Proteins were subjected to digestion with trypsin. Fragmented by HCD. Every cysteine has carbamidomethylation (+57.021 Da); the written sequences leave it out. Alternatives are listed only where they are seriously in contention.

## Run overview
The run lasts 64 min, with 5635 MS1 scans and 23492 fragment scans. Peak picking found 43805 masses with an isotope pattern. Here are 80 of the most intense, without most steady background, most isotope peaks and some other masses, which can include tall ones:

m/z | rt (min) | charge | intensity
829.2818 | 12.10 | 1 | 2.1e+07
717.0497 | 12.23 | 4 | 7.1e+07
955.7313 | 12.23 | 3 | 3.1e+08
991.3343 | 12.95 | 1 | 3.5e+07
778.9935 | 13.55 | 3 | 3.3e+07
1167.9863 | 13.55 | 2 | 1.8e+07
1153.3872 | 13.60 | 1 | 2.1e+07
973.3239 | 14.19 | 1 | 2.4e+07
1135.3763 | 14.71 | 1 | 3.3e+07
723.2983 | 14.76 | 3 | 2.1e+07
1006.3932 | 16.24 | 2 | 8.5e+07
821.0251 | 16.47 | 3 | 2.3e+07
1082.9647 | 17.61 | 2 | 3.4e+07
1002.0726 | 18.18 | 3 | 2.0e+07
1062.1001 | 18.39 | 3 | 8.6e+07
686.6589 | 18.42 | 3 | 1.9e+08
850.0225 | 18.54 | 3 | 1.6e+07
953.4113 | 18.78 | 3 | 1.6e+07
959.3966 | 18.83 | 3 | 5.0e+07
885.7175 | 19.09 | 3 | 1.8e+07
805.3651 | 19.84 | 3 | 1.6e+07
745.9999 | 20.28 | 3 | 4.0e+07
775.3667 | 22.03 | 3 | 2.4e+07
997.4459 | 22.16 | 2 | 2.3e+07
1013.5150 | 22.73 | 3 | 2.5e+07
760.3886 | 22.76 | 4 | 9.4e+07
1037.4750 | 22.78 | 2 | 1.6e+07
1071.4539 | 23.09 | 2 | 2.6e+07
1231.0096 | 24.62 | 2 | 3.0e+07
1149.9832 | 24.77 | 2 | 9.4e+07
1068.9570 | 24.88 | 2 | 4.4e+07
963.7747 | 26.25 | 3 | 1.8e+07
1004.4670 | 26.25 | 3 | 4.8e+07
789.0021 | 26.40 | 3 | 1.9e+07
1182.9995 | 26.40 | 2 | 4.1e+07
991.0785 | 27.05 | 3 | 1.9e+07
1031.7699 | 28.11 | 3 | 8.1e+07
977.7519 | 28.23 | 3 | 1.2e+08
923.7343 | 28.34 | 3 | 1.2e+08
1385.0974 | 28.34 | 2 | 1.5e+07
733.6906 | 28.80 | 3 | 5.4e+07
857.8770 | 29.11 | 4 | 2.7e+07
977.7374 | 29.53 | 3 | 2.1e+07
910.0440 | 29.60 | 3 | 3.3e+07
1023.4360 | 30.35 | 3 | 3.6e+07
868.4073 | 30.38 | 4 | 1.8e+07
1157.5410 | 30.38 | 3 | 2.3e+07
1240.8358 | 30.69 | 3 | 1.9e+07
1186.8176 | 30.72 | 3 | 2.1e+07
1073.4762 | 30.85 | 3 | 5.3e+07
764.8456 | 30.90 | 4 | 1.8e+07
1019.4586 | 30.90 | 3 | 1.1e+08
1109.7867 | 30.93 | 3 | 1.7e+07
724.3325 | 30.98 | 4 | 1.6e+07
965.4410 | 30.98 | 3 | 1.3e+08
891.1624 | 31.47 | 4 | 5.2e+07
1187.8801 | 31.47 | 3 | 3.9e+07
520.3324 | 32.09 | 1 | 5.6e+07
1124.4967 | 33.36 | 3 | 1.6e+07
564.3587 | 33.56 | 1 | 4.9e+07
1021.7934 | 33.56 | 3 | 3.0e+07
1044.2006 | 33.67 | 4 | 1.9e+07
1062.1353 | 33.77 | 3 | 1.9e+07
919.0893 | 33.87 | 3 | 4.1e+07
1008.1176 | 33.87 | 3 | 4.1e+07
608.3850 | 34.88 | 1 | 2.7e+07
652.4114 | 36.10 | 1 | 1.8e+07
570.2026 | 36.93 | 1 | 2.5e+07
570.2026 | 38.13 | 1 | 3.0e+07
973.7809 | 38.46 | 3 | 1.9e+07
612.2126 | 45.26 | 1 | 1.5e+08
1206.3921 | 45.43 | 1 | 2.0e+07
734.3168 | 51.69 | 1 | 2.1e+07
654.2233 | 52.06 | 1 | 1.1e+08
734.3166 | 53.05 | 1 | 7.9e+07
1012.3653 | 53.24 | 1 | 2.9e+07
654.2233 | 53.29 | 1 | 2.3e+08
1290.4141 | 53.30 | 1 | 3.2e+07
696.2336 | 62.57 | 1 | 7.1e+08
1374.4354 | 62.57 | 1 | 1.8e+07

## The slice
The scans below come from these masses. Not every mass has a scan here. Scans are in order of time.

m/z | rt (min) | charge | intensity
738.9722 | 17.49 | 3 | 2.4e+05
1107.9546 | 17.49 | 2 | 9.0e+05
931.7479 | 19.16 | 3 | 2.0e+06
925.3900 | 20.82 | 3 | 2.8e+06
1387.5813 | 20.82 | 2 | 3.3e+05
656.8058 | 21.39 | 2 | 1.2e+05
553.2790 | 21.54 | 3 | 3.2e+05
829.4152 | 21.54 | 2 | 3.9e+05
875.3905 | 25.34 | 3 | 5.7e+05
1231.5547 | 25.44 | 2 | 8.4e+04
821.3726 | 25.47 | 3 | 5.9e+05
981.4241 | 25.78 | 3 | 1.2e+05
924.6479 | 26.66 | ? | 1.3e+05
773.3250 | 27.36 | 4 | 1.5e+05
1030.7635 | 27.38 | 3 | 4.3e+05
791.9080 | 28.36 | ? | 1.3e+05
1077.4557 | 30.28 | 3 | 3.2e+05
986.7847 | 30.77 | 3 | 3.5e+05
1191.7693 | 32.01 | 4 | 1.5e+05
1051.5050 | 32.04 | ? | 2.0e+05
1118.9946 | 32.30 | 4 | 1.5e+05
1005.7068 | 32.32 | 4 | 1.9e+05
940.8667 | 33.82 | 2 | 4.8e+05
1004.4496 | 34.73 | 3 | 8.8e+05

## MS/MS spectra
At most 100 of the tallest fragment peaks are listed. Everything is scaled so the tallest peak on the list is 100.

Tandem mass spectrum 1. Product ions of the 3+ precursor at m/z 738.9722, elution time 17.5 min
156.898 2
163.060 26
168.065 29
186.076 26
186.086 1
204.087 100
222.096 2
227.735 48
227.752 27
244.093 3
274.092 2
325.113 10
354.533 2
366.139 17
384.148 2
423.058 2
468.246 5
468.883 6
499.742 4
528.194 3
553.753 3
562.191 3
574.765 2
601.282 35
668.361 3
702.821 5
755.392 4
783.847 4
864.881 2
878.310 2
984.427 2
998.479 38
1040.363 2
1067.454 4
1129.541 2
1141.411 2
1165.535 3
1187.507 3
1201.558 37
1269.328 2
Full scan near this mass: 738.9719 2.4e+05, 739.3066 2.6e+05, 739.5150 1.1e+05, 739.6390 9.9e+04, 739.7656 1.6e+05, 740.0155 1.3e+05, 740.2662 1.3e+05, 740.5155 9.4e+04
Interpreted peaks: ox HexNAc-2H2O 168.065 | ox HexNAc-H2O 186.076 | ox HexNAc 204.087 | b2 244.093 | ox HexHexNAc 366.139 | y4 468.246 | Y2^3 468.883 | Y0^2 499.742 | ox Hex2HexNAc 528.194 | Y1^2 601.282 | y6 668.361 | Y2^2 702.821 | y7 755.392 | Y3^2 783.847 | Y4^2 864.881 | Y0 998.479 | Y1 1201.558
Candidate: N[Glycan:HexNAc2Hex5]ESTVTGYK
Match confidence: 90%

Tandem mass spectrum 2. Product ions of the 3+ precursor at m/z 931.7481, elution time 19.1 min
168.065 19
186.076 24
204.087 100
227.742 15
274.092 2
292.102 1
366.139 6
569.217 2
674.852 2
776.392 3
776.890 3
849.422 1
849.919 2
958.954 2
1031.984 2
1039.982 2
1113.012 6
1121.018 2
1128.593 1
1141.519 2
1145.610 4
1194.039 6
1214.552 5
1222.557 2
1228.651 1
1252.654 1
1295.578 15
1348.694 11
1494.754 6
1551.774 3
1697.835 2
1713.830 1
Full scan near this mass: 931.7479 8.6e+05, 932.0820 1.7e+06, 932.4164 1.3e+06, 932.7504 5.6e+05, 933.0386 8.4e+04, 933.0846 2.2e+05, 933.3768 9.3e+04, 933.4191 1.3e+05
Interpreted peaks: no assignments
Candidate: no peptide assigned

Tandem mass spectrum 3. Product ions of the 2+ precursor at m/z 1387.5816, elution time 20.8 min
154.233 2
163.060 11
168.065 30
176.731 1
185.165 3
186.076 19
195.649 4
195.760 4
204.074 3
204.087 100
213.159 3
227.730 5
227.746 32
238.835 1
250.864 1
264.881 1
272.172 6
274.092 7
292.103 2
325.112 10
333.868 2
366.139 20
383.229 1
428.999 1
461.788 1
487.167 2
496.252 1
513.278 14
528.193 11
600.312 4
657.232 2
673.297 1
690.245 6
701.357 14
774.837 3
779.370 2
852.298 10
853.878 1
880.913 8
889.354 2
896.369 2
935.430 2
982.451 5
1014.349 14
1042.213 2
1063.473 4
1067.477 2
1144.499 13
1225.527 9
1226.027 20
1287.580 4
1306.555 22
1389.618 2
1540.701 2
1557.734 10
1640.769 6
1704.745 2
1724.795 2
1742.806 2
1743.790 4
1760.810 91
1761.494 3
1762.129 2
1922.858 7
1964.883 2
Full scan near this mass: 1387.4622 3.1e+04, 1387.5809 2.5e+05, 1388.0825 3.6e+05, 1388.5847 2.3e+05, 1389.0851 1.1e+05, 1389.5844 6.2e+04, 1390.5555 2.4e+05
Interpreted peaks: ox HexNAc-2H2O 168.065 | a2 185.165 | ox HexNAc-H2O 186.076 | ox HexNAc 204.087 | b2 213.159 | y2 272.172 | ox HexHexNAc 366.139 | y5-NH3 496.252 | y5 513.278 | ox Hex2HexNAc 528.193 | y6 600.312 | y13^2 673.297 | y7 701.357 | Y0^2 779.370 | Y1^2 880.913 | Y2^2 982.451 | Y3^2 1063.473 | y11-NH3 1067.477 | Y4^2 1144.499 | Y5^2 1225.527 | Y5^2+i 1226.027 | Y0 1557.734 | Y1 1760.810
Candidate: VICTGPNDTSPGSPR plus an N-glycan near 1216 Da; its composition is open
Match confidence: 90%

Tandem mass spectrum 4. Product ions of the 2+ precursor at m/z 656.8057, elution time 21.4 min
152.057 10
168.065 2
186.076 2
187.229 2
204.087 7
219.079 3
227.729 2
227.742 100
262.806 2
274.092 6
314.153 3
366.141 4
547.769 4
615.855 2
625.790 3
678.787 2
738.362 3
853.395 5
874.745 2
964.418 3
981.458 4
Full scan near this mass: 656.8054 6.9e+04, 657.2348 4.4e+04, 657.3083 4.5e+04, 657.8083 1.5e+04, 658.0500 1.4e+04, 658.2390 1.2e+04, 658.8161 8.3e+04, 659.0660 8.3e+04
Interpreted peaks: b2 219.079 | b3-H2O 314.153 | y11^2 547.769 | y8 738.362 | y9 853.395 | y10-NH3 964.418
Candidate: MSLQDTSGSATSK
Match confidence: 90%

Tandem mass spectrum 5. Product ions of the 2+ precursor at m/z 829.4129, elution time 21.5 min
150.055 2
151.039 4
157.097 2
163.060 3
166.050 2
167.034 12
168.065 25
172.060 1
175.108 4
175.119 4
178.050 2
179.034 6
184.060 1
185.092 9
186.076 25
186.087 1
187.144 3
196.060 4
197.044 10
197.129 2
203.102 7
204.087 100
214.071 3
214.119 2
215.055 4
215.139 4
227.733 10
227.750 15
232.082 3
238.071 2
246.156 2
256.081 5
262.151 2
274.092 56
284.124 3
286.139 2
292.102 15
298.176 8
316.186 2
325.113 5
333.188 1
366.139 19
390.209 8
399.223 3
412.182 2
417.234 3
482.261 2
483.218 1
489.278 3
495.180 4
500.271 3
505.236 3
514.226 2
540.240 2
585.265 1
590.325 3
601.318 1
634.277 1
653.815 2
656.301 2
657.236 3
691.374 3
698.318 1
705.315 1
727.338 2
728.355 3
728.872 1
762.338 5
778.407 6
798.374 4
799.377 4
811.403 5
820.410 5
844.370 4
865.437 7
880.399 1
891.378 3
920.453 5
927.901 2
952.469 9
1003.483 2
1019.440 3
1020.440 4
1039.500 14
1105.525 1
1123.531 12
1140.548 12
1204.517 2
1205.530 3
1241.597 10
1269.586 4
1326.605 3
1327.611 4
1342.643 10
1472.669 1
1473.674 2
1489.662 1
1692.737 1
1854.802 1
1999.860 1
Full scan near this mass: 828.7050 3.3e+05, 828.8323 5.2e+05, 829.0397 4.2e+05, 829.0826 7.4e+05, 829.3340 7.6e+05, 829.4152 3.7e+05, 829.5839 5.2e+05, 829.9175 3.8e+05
Interpreted peaks: a2 175.108 | y1 175.119 | b2-H2O 185.092 | b2 203.102 | y2 246.156 | b3-H2O 298.176 | b3 316.186 | y3 333.188 | y4 390.209 | b4-H2O 399.223 | b4 417.234 | y5 489.278 | b5-H2O 500.271 | y6 590.325 | b6-H2O 601.318 | y7 691.374 | y8 778.407 | p-H2O^2 820.410 | y9 865.437 | y10 952.469 | y11 1039.500 | y12-NH3 1123.531 | y12 1140.548 | y13 1241.597 | y14 1342.643
Candidate: TTITTTSSSSTTVGSAR
Match confidence: 99%

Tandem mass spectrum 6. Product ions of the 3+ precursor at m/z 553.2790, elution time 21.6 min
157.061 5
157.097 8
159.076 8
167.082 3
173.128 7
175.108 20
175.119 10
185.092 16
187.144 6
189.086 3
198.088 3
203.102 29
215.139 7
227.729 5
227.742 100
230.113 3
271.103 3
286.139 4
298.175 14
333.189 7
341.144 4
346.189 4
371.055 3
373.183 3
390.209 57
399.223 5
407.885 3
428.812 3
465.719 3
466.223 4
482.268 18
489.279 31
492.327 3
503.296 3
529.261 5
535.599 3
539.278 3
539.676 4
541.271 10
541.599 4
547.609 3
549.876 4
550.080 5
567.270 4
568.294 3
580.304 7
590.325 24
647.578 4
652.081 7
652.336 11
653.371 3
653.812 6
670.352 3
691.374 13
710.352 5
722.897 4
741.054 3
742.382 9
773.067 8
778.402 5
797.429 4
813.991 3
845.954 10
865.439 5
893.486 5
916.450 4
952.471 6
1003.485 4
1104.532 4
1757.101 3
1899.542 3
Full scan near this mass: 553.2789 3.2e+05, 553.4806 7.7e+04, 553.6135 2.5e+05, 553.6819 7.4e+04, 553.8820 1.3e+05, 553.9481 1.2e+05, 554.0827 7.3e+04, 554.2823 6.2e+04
The same neutral mass as scan 5, in a different charge state and at about the same time. The peaks in common include that scan's y3, y4, y5, y6, y7, y8, y9 and y10.
Interpreted peaks: internal-VG 157.097 | internal-SA 159.076 | a2 175.108 | y1 175.119 | b2-H2O 185.092 | internal-TI-CO 187.144 | internal-TS 189.086 | b2 203.102 | internal-TI 215.139 | b3-H2O 298.175 | y3 333.189 | y7^2 346.189 | y4-NH3 373.183 | y4 390.209 | b4-H2O 399.223 | y5 489.279 | p-NH3^3 547.609 | y6 590.325 | y7 691.374 | y8 778.402 | y9 865.439 | y10 952.471
Candidate: TTITTTSSSSTTVGSAR
Match confidence: 99%

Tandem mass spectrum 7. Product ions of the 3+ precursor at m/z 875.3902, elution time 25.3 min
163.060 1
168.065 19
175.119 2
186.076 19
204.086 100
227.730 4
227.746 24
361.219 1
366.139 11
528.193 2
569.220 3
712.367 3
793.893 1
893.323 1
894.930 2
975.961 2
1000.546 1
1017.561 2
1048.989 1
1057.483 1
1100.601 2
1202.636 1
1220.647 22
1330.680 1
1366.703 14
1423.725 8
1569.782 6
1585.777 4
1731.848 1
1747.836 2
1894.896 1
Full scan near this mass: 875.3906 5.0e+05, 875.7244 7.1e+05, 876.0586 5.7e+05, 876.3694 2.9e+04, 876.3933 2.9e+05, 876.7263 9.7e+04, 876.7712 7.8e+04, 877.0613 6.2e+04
Interpreted peaks: ox HexNAc-2H2O 168.065 | y1 175.119 | ox HexNAc-H2O 186.076 | ox HexNAc 204.086 | y3 361.219 | ox HexHexNAc 366.139 | ox Hex2HexNAc 528.193 | Y2^2 712.367 | Y0 1017.561 | Y1 1220.647 | Y1+Fuc 1366.703 | Y2 1423.725 | Y2+Fuc 1569.782 | Y3 1585.777 | Y4 1747.836
Candidate: AN[Glycan:HexNAc4Hex4Fuc1]STGILSVR
Match confidence: 90%

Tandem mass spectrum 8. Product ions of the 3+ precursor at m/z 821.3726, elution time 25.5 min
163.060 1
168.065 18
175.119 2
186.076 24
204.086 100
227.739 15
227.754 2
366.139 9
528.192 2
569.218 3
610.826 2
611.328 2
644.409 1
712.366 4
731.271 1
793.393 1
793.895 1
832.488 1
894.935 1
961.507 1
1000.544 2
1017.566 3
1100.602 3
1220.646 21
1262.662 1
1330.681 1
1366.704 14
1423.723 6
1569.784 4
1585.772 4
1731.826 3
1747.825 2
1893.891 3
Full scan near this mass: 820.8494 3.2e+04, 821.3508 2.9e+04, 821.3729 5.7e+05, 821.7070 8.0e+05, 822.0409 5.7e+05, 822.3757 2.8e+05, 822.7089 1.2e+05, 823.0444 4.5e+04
Interpreted peaks: ox HexNAc-2H2O 168.065 | y1 175.119 | ox HexNAc-H2O 186.076 | ox HexNAc 204.086 | ox HexHexNAc 366.139 | ox Hex2HexNAc 528.192 | Y1^2 610.826 | Y1^2+i 611.328 | y6 644.409 | Y2^2 712.366 | Y3^2 793.393 | Y3^2+i 793.895 | y8 832.488 | Y0 1017.566 | Y1 1220.646 | Y1+Fuc 1366.704 | Y2 1423.723 | Y2+Fuc 1569.784 | Y3 1585.772 | Y4 1747.825
Candidate: AN[Glycan:HexNAc4Hex3Fuc1]STGILSVR
Match confidence: 90%

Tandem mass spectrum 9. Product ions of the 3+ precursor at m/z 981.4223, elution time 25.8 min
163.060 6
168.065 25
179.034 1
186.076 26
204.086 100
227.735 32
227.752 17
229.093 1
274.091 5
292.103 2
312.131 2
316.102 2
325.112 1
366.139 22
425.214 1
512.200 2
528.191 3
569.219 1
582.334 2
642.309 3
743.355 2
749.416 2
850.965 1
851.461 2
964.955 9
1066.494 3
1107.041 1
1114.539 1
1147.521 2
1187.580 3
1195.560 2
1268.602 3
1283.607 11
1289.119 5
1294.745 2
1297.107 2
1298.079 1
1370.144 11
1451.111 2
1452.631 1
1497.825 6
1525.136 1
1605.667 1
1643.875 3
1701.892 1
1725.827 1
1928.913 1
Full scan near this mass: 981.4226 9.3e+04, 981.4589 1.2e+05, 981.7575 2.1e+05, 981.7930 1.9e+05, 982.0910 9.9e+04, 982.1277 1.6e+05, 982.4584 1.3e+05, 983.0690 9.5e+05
Interpreted peaks: ox HexNAc-2H2O 168.065 | ox HexNAc-H2O 186.076 | ox HexNAc 204.086 | b2 229.093 | b3-H2O 312.131 | ox HexHexNAc 366.139 | b4-H2O 425.214 | ox Hex2HexNAc 528.191 | y6 642.309 | y7 743.355 | Y1^2 964.955 | Y2^2 1066.494 | Y3^2 1147.521 | y12 1283.607 | Y0 1725.827 | Y1 1928.913
Candidate: NNTIPDSQITASSSYK with an N-glycan of about 1216 Da, composition not settled
Match confidence: 90%

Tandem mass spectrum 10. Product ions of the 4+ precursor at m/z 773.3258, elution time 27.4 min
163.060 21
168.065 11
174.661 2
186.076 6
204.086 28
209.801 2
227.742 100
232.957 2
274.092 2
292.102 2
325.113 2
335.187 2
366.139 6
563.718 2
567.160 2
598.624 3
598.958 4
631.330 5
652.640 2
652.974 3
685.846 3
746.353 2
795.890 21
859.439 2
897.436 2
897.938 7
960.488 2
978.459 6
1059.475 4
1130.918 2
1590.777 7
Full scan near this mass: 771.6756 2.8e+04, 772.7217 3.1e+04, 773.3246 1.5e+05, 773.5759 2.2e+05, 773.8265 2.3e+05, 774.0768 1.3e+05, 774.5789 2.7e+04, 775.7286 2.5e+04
Interpreted peaks: ox HexNAc-2H2O 168.065 | ox HexNAc-H2O 186.076 | ox HexNAc 204.086 | ox HexHexNAc 366.139 | Y2^3 598.624 | Y2^3+i 598.958 | y5 631.330 | Y3^3 652.640 | Y3^3+i 652.974 | y6 746.353 | Y1^2 795.890 | y7 859.439 | Y2^2 897.436 | y8 960.488 | Y3^2 978.459 | Y4^2 1059.475 | Y1 1590.777
Candidate: EANLTLDGYVHR with an N-glycan of about 1703 Da, composition not settled
Match confidence: 90%

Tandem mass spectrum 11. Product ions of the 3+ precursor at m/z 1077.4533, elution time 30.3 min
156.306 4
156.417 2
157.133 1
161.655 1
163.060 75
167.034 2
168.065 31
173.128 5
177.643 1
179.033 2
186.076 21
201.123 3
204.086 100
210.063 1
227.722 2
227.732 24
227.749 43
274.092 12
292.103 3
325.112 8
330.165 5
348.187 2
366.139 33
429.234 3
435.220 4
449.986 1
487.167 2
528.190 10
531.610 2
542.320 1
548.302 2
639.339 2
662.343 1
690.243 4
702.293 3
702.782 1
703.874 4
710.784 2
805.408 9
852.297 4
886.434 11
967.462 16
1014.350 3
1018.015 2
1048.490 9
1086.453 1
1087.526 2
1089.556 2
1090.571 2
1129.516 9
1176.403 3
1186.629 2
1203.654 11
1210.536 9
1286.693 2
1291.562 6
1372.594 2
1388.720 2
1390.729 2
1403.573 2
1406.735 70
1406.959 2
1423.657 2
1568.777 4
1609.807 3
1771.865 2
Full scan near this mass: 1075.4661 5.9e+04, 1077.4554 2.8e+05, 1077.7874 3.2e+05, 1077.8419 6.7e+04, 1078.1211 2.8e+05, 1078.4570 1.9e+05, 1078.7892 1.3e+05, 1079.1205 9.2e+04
Interpreted peaks: ox HexNAc-2H2O 168.065 | a2 173.128 | ox HexNAc-H2O 186.076 | b2 201.123 | ox HexNAc 204.086 | b3 330.165 | y3 348.187 | ox HexHexNAc 366.139 | b4 429.234 | y4 435.220 | ox Hex2HexNAc 528.190 | b5 542.320 | y5 548.302 | b6-NH3 639.339 | y6 662.343 | Y1^2 703.874 | Y2^2 805.408 | Y3^2 886.434 | Y4^2 967.462 | Y5^2 1048.490 | Y0 1203.654 | Y1 1406.735 | Y2 1609.807 | Y3 1771.865
Candidate: SLEVLNLSSNK carrying about 2027 Da of N-glycan of unsettled composition
Match confidence: 90%

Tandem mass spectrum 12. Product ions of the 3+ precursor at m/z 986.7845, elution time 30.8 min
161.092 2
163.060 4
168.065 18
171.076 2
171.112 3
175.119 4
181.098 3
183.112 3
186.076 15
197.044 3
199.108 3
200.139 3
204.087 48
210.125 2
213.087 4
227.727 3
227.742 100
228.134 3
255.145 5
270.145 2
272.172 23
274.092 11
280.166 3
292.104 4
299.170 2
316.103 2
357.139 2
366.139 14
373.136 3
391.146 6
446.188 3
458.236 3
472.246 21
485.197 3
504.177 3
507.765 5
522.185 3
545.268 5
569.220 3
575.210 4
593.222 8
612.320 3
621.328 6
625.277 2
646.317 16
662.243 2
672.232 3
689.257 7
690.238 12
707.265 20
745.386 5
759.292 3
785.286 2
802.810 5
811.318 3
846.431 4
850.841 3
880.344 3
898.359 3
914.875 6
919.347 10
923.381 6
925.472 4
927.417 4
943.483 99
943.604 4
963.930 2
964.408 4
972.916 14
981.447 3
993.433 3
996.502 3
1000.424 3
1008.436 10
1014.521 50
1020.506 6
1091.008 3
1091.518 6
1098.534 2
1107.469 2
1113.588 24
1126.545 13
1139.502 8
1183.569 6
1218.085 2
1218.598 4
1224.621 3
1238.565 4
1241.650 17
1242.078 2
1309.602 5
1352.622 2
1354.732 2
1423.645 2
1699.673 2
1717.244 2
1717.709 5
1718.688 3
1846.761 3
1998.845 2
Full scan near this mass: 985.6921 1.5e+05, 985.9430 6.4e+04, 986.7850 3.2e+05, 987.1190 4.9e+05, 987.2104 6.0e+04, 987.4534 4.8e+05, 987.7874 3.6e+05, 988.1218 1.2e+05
Interpreted peaks: a2 161.092 | b2-H2O 171.076 | internal-VA 171.112 | y1 175.119 | internal-PT-H2O 181.098 | internal-PT 199.108 | internal-QV-CO 200.139 | internal-PD 213.087 | internal-QV 228.134 | y2-NH3 255.145 | internal-APT 270.145 | y2 272.172 | internal-QVA 299.170 | internal-PDGS 357.139 | b4-H2O 373.136 | b4 391.146 | y4 458.236 | y9^2 472.246 | internal-PDGSQ 485.197 | b5-H2O 504.177 | y10^2 507.765 | b5 522.185 | y5 545.268 | internal-PDPDGS 569.220 | b6-H2O 575.210 | b6 593.222 | y12-H2O^2 612.320 | y12^2 621.328 | y6 646.317 | b7-H2O 689.257 | b7-NH3 690.238 | b7 707.265 | y7 745.386 | y8 846.431 | b9 919.347 | y9-H2O 925.472 | y9 943.483 | y10-H2O 996.502 | y10 1014.521 | y20^2 1020.506 | y11 1113.588 | y22^2 1126.545 | y23^2 1183.569 | y12-NH3 1224.621 | y12 1241.650 | y13 1354.732 | b17-H2O 1699.673 | b17 1717.709 | b20-NH3 1998.845
Candidate: TSSDMANPDPDGSQNSLQVAPTVTSGEPR
Match confidence: 99%

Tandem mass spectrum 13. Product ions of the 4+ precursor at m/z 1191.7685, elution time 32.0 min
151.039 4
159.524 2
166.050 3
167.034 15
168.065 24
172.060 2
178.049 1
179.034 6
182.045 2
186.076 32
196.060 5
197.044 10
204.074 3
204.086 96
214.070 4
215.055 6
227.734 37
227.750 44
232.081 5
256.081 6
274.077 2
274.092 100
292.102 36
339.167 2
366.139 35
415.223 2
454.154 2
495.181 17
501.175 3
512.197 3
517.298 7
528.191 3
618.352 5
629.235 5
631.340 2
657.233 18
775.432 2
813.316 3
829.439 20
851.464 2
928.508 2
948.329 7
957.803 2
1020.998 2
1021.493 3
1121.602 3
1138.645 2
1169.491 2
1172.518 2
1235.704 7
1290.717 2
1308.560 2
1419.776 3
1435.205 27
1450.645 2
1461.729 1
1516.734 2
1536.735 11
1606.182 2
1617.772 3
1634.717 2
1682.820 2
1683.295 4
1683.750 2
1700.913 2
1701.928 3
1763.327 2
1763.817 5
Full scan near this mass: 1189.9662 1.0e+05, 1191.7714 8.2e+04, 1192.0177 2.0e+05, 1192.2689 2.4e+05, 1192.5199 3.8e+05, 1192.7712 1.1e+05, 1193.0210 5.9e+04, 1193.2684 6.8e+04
Interpreted peaks: ox HexNAc-2H2O 168.065 | ox HexNAc-H2O 186.076 | ox HexNAc 204.086 | ox NeuAc-H2O 274.092 | ox NeuAc 292.102 | internal-GPPS 339.167 | ox HexHexNAc 366.139 | y8^2 415.223 | b4 501.175 | y5 517.298 | ox Hex2HexNAc 528.191 | y12^2 618.352 | b5 629.235 | y6 631.340 | ox HexHexNAcNeuAc 657.233 | b7 813.316 | y8 829.439 | y9 928.508 | y11 1138.645 | b11 1169.491 | y12 1235.704 | y14 1419.776 | Y0^2 1435.205 | Y1^2 1536.735 | b16 1634.717 | y17 1700.913 | y17+i 1701.928
Candidate: CPQDQPSPTTGPPSPSPPLVPTNPSVSK, carrying O-linked sugar of composition HexNAc2Hex2NeuAc4 (+1894.646 Da) at an undetermined site
Match confidence: 90%

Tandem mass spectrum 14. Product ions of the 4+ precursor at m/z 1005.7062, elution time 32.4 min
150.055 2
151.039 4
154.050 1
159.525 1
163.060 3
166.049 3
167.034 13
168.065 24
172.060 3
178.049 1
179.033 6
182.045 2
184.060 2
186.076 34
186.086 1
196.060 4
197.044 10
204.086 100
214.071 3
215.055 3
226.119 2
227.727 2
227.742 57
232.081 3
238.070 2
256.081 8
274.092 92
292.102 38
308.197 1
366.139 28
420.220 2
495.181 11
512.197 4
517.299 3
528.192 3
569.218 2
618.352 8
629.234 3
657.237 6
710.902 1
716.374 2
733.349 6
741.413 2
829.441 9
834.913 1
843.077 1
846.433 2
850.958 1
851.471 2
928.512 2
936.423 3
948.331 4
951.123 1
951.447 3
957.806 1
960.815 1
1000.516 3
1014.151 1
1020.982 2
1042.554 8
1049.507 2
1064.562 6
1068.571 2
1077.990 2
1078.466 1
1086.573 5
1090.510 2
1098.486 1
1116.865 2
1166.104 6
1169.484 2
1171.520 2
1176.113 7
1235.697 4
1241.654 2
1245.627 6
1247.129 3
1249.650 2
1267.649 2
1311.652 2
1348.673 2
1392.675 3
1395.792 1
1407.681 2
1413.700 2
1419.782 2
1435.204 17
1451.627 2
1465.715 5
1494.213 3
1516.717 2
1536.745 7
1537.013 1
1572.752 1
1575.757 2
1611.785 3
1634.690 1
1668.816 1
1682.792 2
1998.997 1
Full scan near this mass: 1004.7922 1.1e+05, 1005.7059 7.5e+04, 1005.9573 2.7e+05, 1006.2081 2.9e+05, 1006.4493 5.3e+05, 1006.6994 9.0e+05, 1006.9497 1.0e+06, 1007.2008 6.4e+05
Interpreted peaks: no assignments
Candidate: no reliable match

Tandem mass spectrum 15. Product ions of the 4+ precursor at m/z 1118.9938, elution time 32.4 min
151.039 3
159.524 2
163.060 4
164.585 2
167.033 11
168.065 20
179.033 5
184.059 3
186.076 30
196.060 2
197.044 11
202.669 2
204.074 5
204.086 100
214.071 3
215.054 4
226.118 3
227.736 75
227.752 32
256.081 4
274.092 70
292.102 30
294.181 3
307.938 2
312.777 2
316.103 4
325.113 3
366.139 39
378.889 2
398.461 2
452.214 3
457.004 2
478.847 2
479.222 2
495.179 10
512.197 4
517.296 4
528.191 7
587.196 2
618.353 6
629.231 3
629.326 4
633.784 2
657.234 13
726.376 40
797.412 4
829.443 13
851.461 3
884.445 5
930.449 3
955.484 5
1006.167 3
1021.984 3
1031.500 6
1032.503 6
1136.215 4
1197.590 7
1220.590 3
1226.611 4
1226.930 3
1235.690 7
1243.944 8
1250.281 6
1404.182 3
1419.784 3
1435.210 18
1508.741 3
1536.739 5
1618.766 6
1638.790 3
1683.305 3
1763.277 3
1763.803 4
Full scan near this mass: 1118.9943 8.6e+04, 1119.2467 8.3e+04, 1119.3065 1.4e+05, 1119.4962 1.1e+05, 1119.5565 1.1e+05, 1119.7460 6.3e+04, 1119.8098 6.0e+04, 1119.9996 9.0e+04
Interpreted peaks: no assignments
Candidate: unidentified

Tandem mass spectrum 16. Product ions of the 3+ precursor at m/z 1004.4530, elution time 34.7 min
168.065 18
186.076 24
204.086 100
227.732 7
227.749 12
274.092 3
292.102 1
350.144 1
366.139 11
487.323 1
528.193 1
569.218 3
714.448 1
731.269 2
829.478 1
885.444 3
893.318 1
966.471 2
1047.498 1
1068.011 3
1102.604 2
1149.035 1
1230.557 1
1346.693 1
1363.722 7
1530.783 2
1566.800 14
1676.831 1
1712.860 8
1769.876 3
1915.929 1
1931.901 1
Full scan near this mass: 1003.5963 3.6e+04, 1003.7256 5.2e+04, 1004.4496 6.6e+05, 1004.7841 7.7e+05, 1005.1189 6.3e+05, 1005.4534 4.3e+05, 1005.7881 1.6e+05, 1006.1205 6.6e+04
Interpreted peaks: ox HexNAc-2H2O 168.065 | ox HexNAc-H2O 186.076 | ox HexNAc 204.086 | ox HexHexNAc 366.139 | y4 487.323 | ox Hex2HexNAc 528.193 | y6 714.448 | y7 829.478 | Y2^2 885.444 | Y3^2 966.471 | Y4^2 1047.498 | y10 1102.604 | Y0 1363.722 | Y1 1566.800 | Y1+Fuc 1712.860 | Y2 1769.876 | Y2+Fuc 1915.929 | Y3 1931.901
Candidate: NFSSVDNLNLLK carrying about 1648 Da of N-glycan of unsettled composition
Match confidence: 90%

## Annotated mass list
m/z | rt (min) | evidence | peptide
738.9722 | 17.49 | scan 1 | N[Glycan:HexNAc2Hex5]ESTVTGYK
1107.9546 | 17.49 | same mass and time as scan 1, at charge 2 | N[Glycan:HexNAc2Hex5]ESTVTGYK
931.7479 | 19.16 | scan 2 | not assigned
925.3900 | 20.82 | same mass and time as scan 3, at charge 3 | VICTGPNDTSPGSPR carrying about 1216 Da of N-glycan of unsettled composition
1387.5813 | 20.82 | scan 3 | VICTGPNDTSPGSPR with an N-glycan of about 1216 Da, composition not settled
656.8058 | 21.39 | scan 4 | MSLQDTSGSATSK
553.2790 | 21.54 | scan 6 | TTITTTSSSSTTVGSAR
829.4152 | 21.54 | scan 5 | TTITTTSSSSTTVGSAR
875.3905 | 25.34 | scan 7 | AN[Glycan:HexNAc4Hex4Fuc1]STGILSVR
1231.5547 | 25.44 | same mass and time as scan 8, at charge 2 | AN[Glycan:HexNAc4Hex3Fuc1]STGILSVR
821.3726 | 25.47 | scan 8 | AN[Glycan:HexNAc4Hex3Fuc1]STGILSVR
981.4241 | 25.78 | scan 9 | NNTIPDSQITASSSYK with an N-glycan of about 1216 Da, composition not settled
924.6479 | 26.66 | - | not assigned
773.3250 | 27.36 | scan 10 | EANLTLDGYVHR carrying about 1703 Da of N-glycan of unsettled composition
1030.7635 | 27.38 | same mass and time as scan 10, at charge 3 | EANLTLDGYVHR, glycosylated (about 1703 Da of glycan, composition uncertain)
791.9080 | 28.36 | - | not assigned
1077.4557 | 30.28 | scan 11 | SLEVLNLSSNK plus an N-glycan near 2027 Da; its composition is open
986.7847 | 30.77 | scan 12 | TSSDMANPDPDGSQNSLQVAPTVTSGEPR
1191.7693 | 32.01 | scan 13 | CPQDQPSPTTGPPSPSPPLVPTNPSVSK and O-linked sugar of composition HexNAc2Hex2NeuAc4 (+1894.646 Da), position not fixed by the fragments
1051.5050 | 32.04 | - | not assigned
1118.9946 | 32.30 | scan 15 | not assigned
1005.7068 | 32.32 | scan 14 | not assigned
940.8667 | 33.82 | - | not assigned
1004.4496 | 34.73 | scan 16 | NFSSVDNLNLLK carrying about 1648 Da of N-glycan of unsettled composition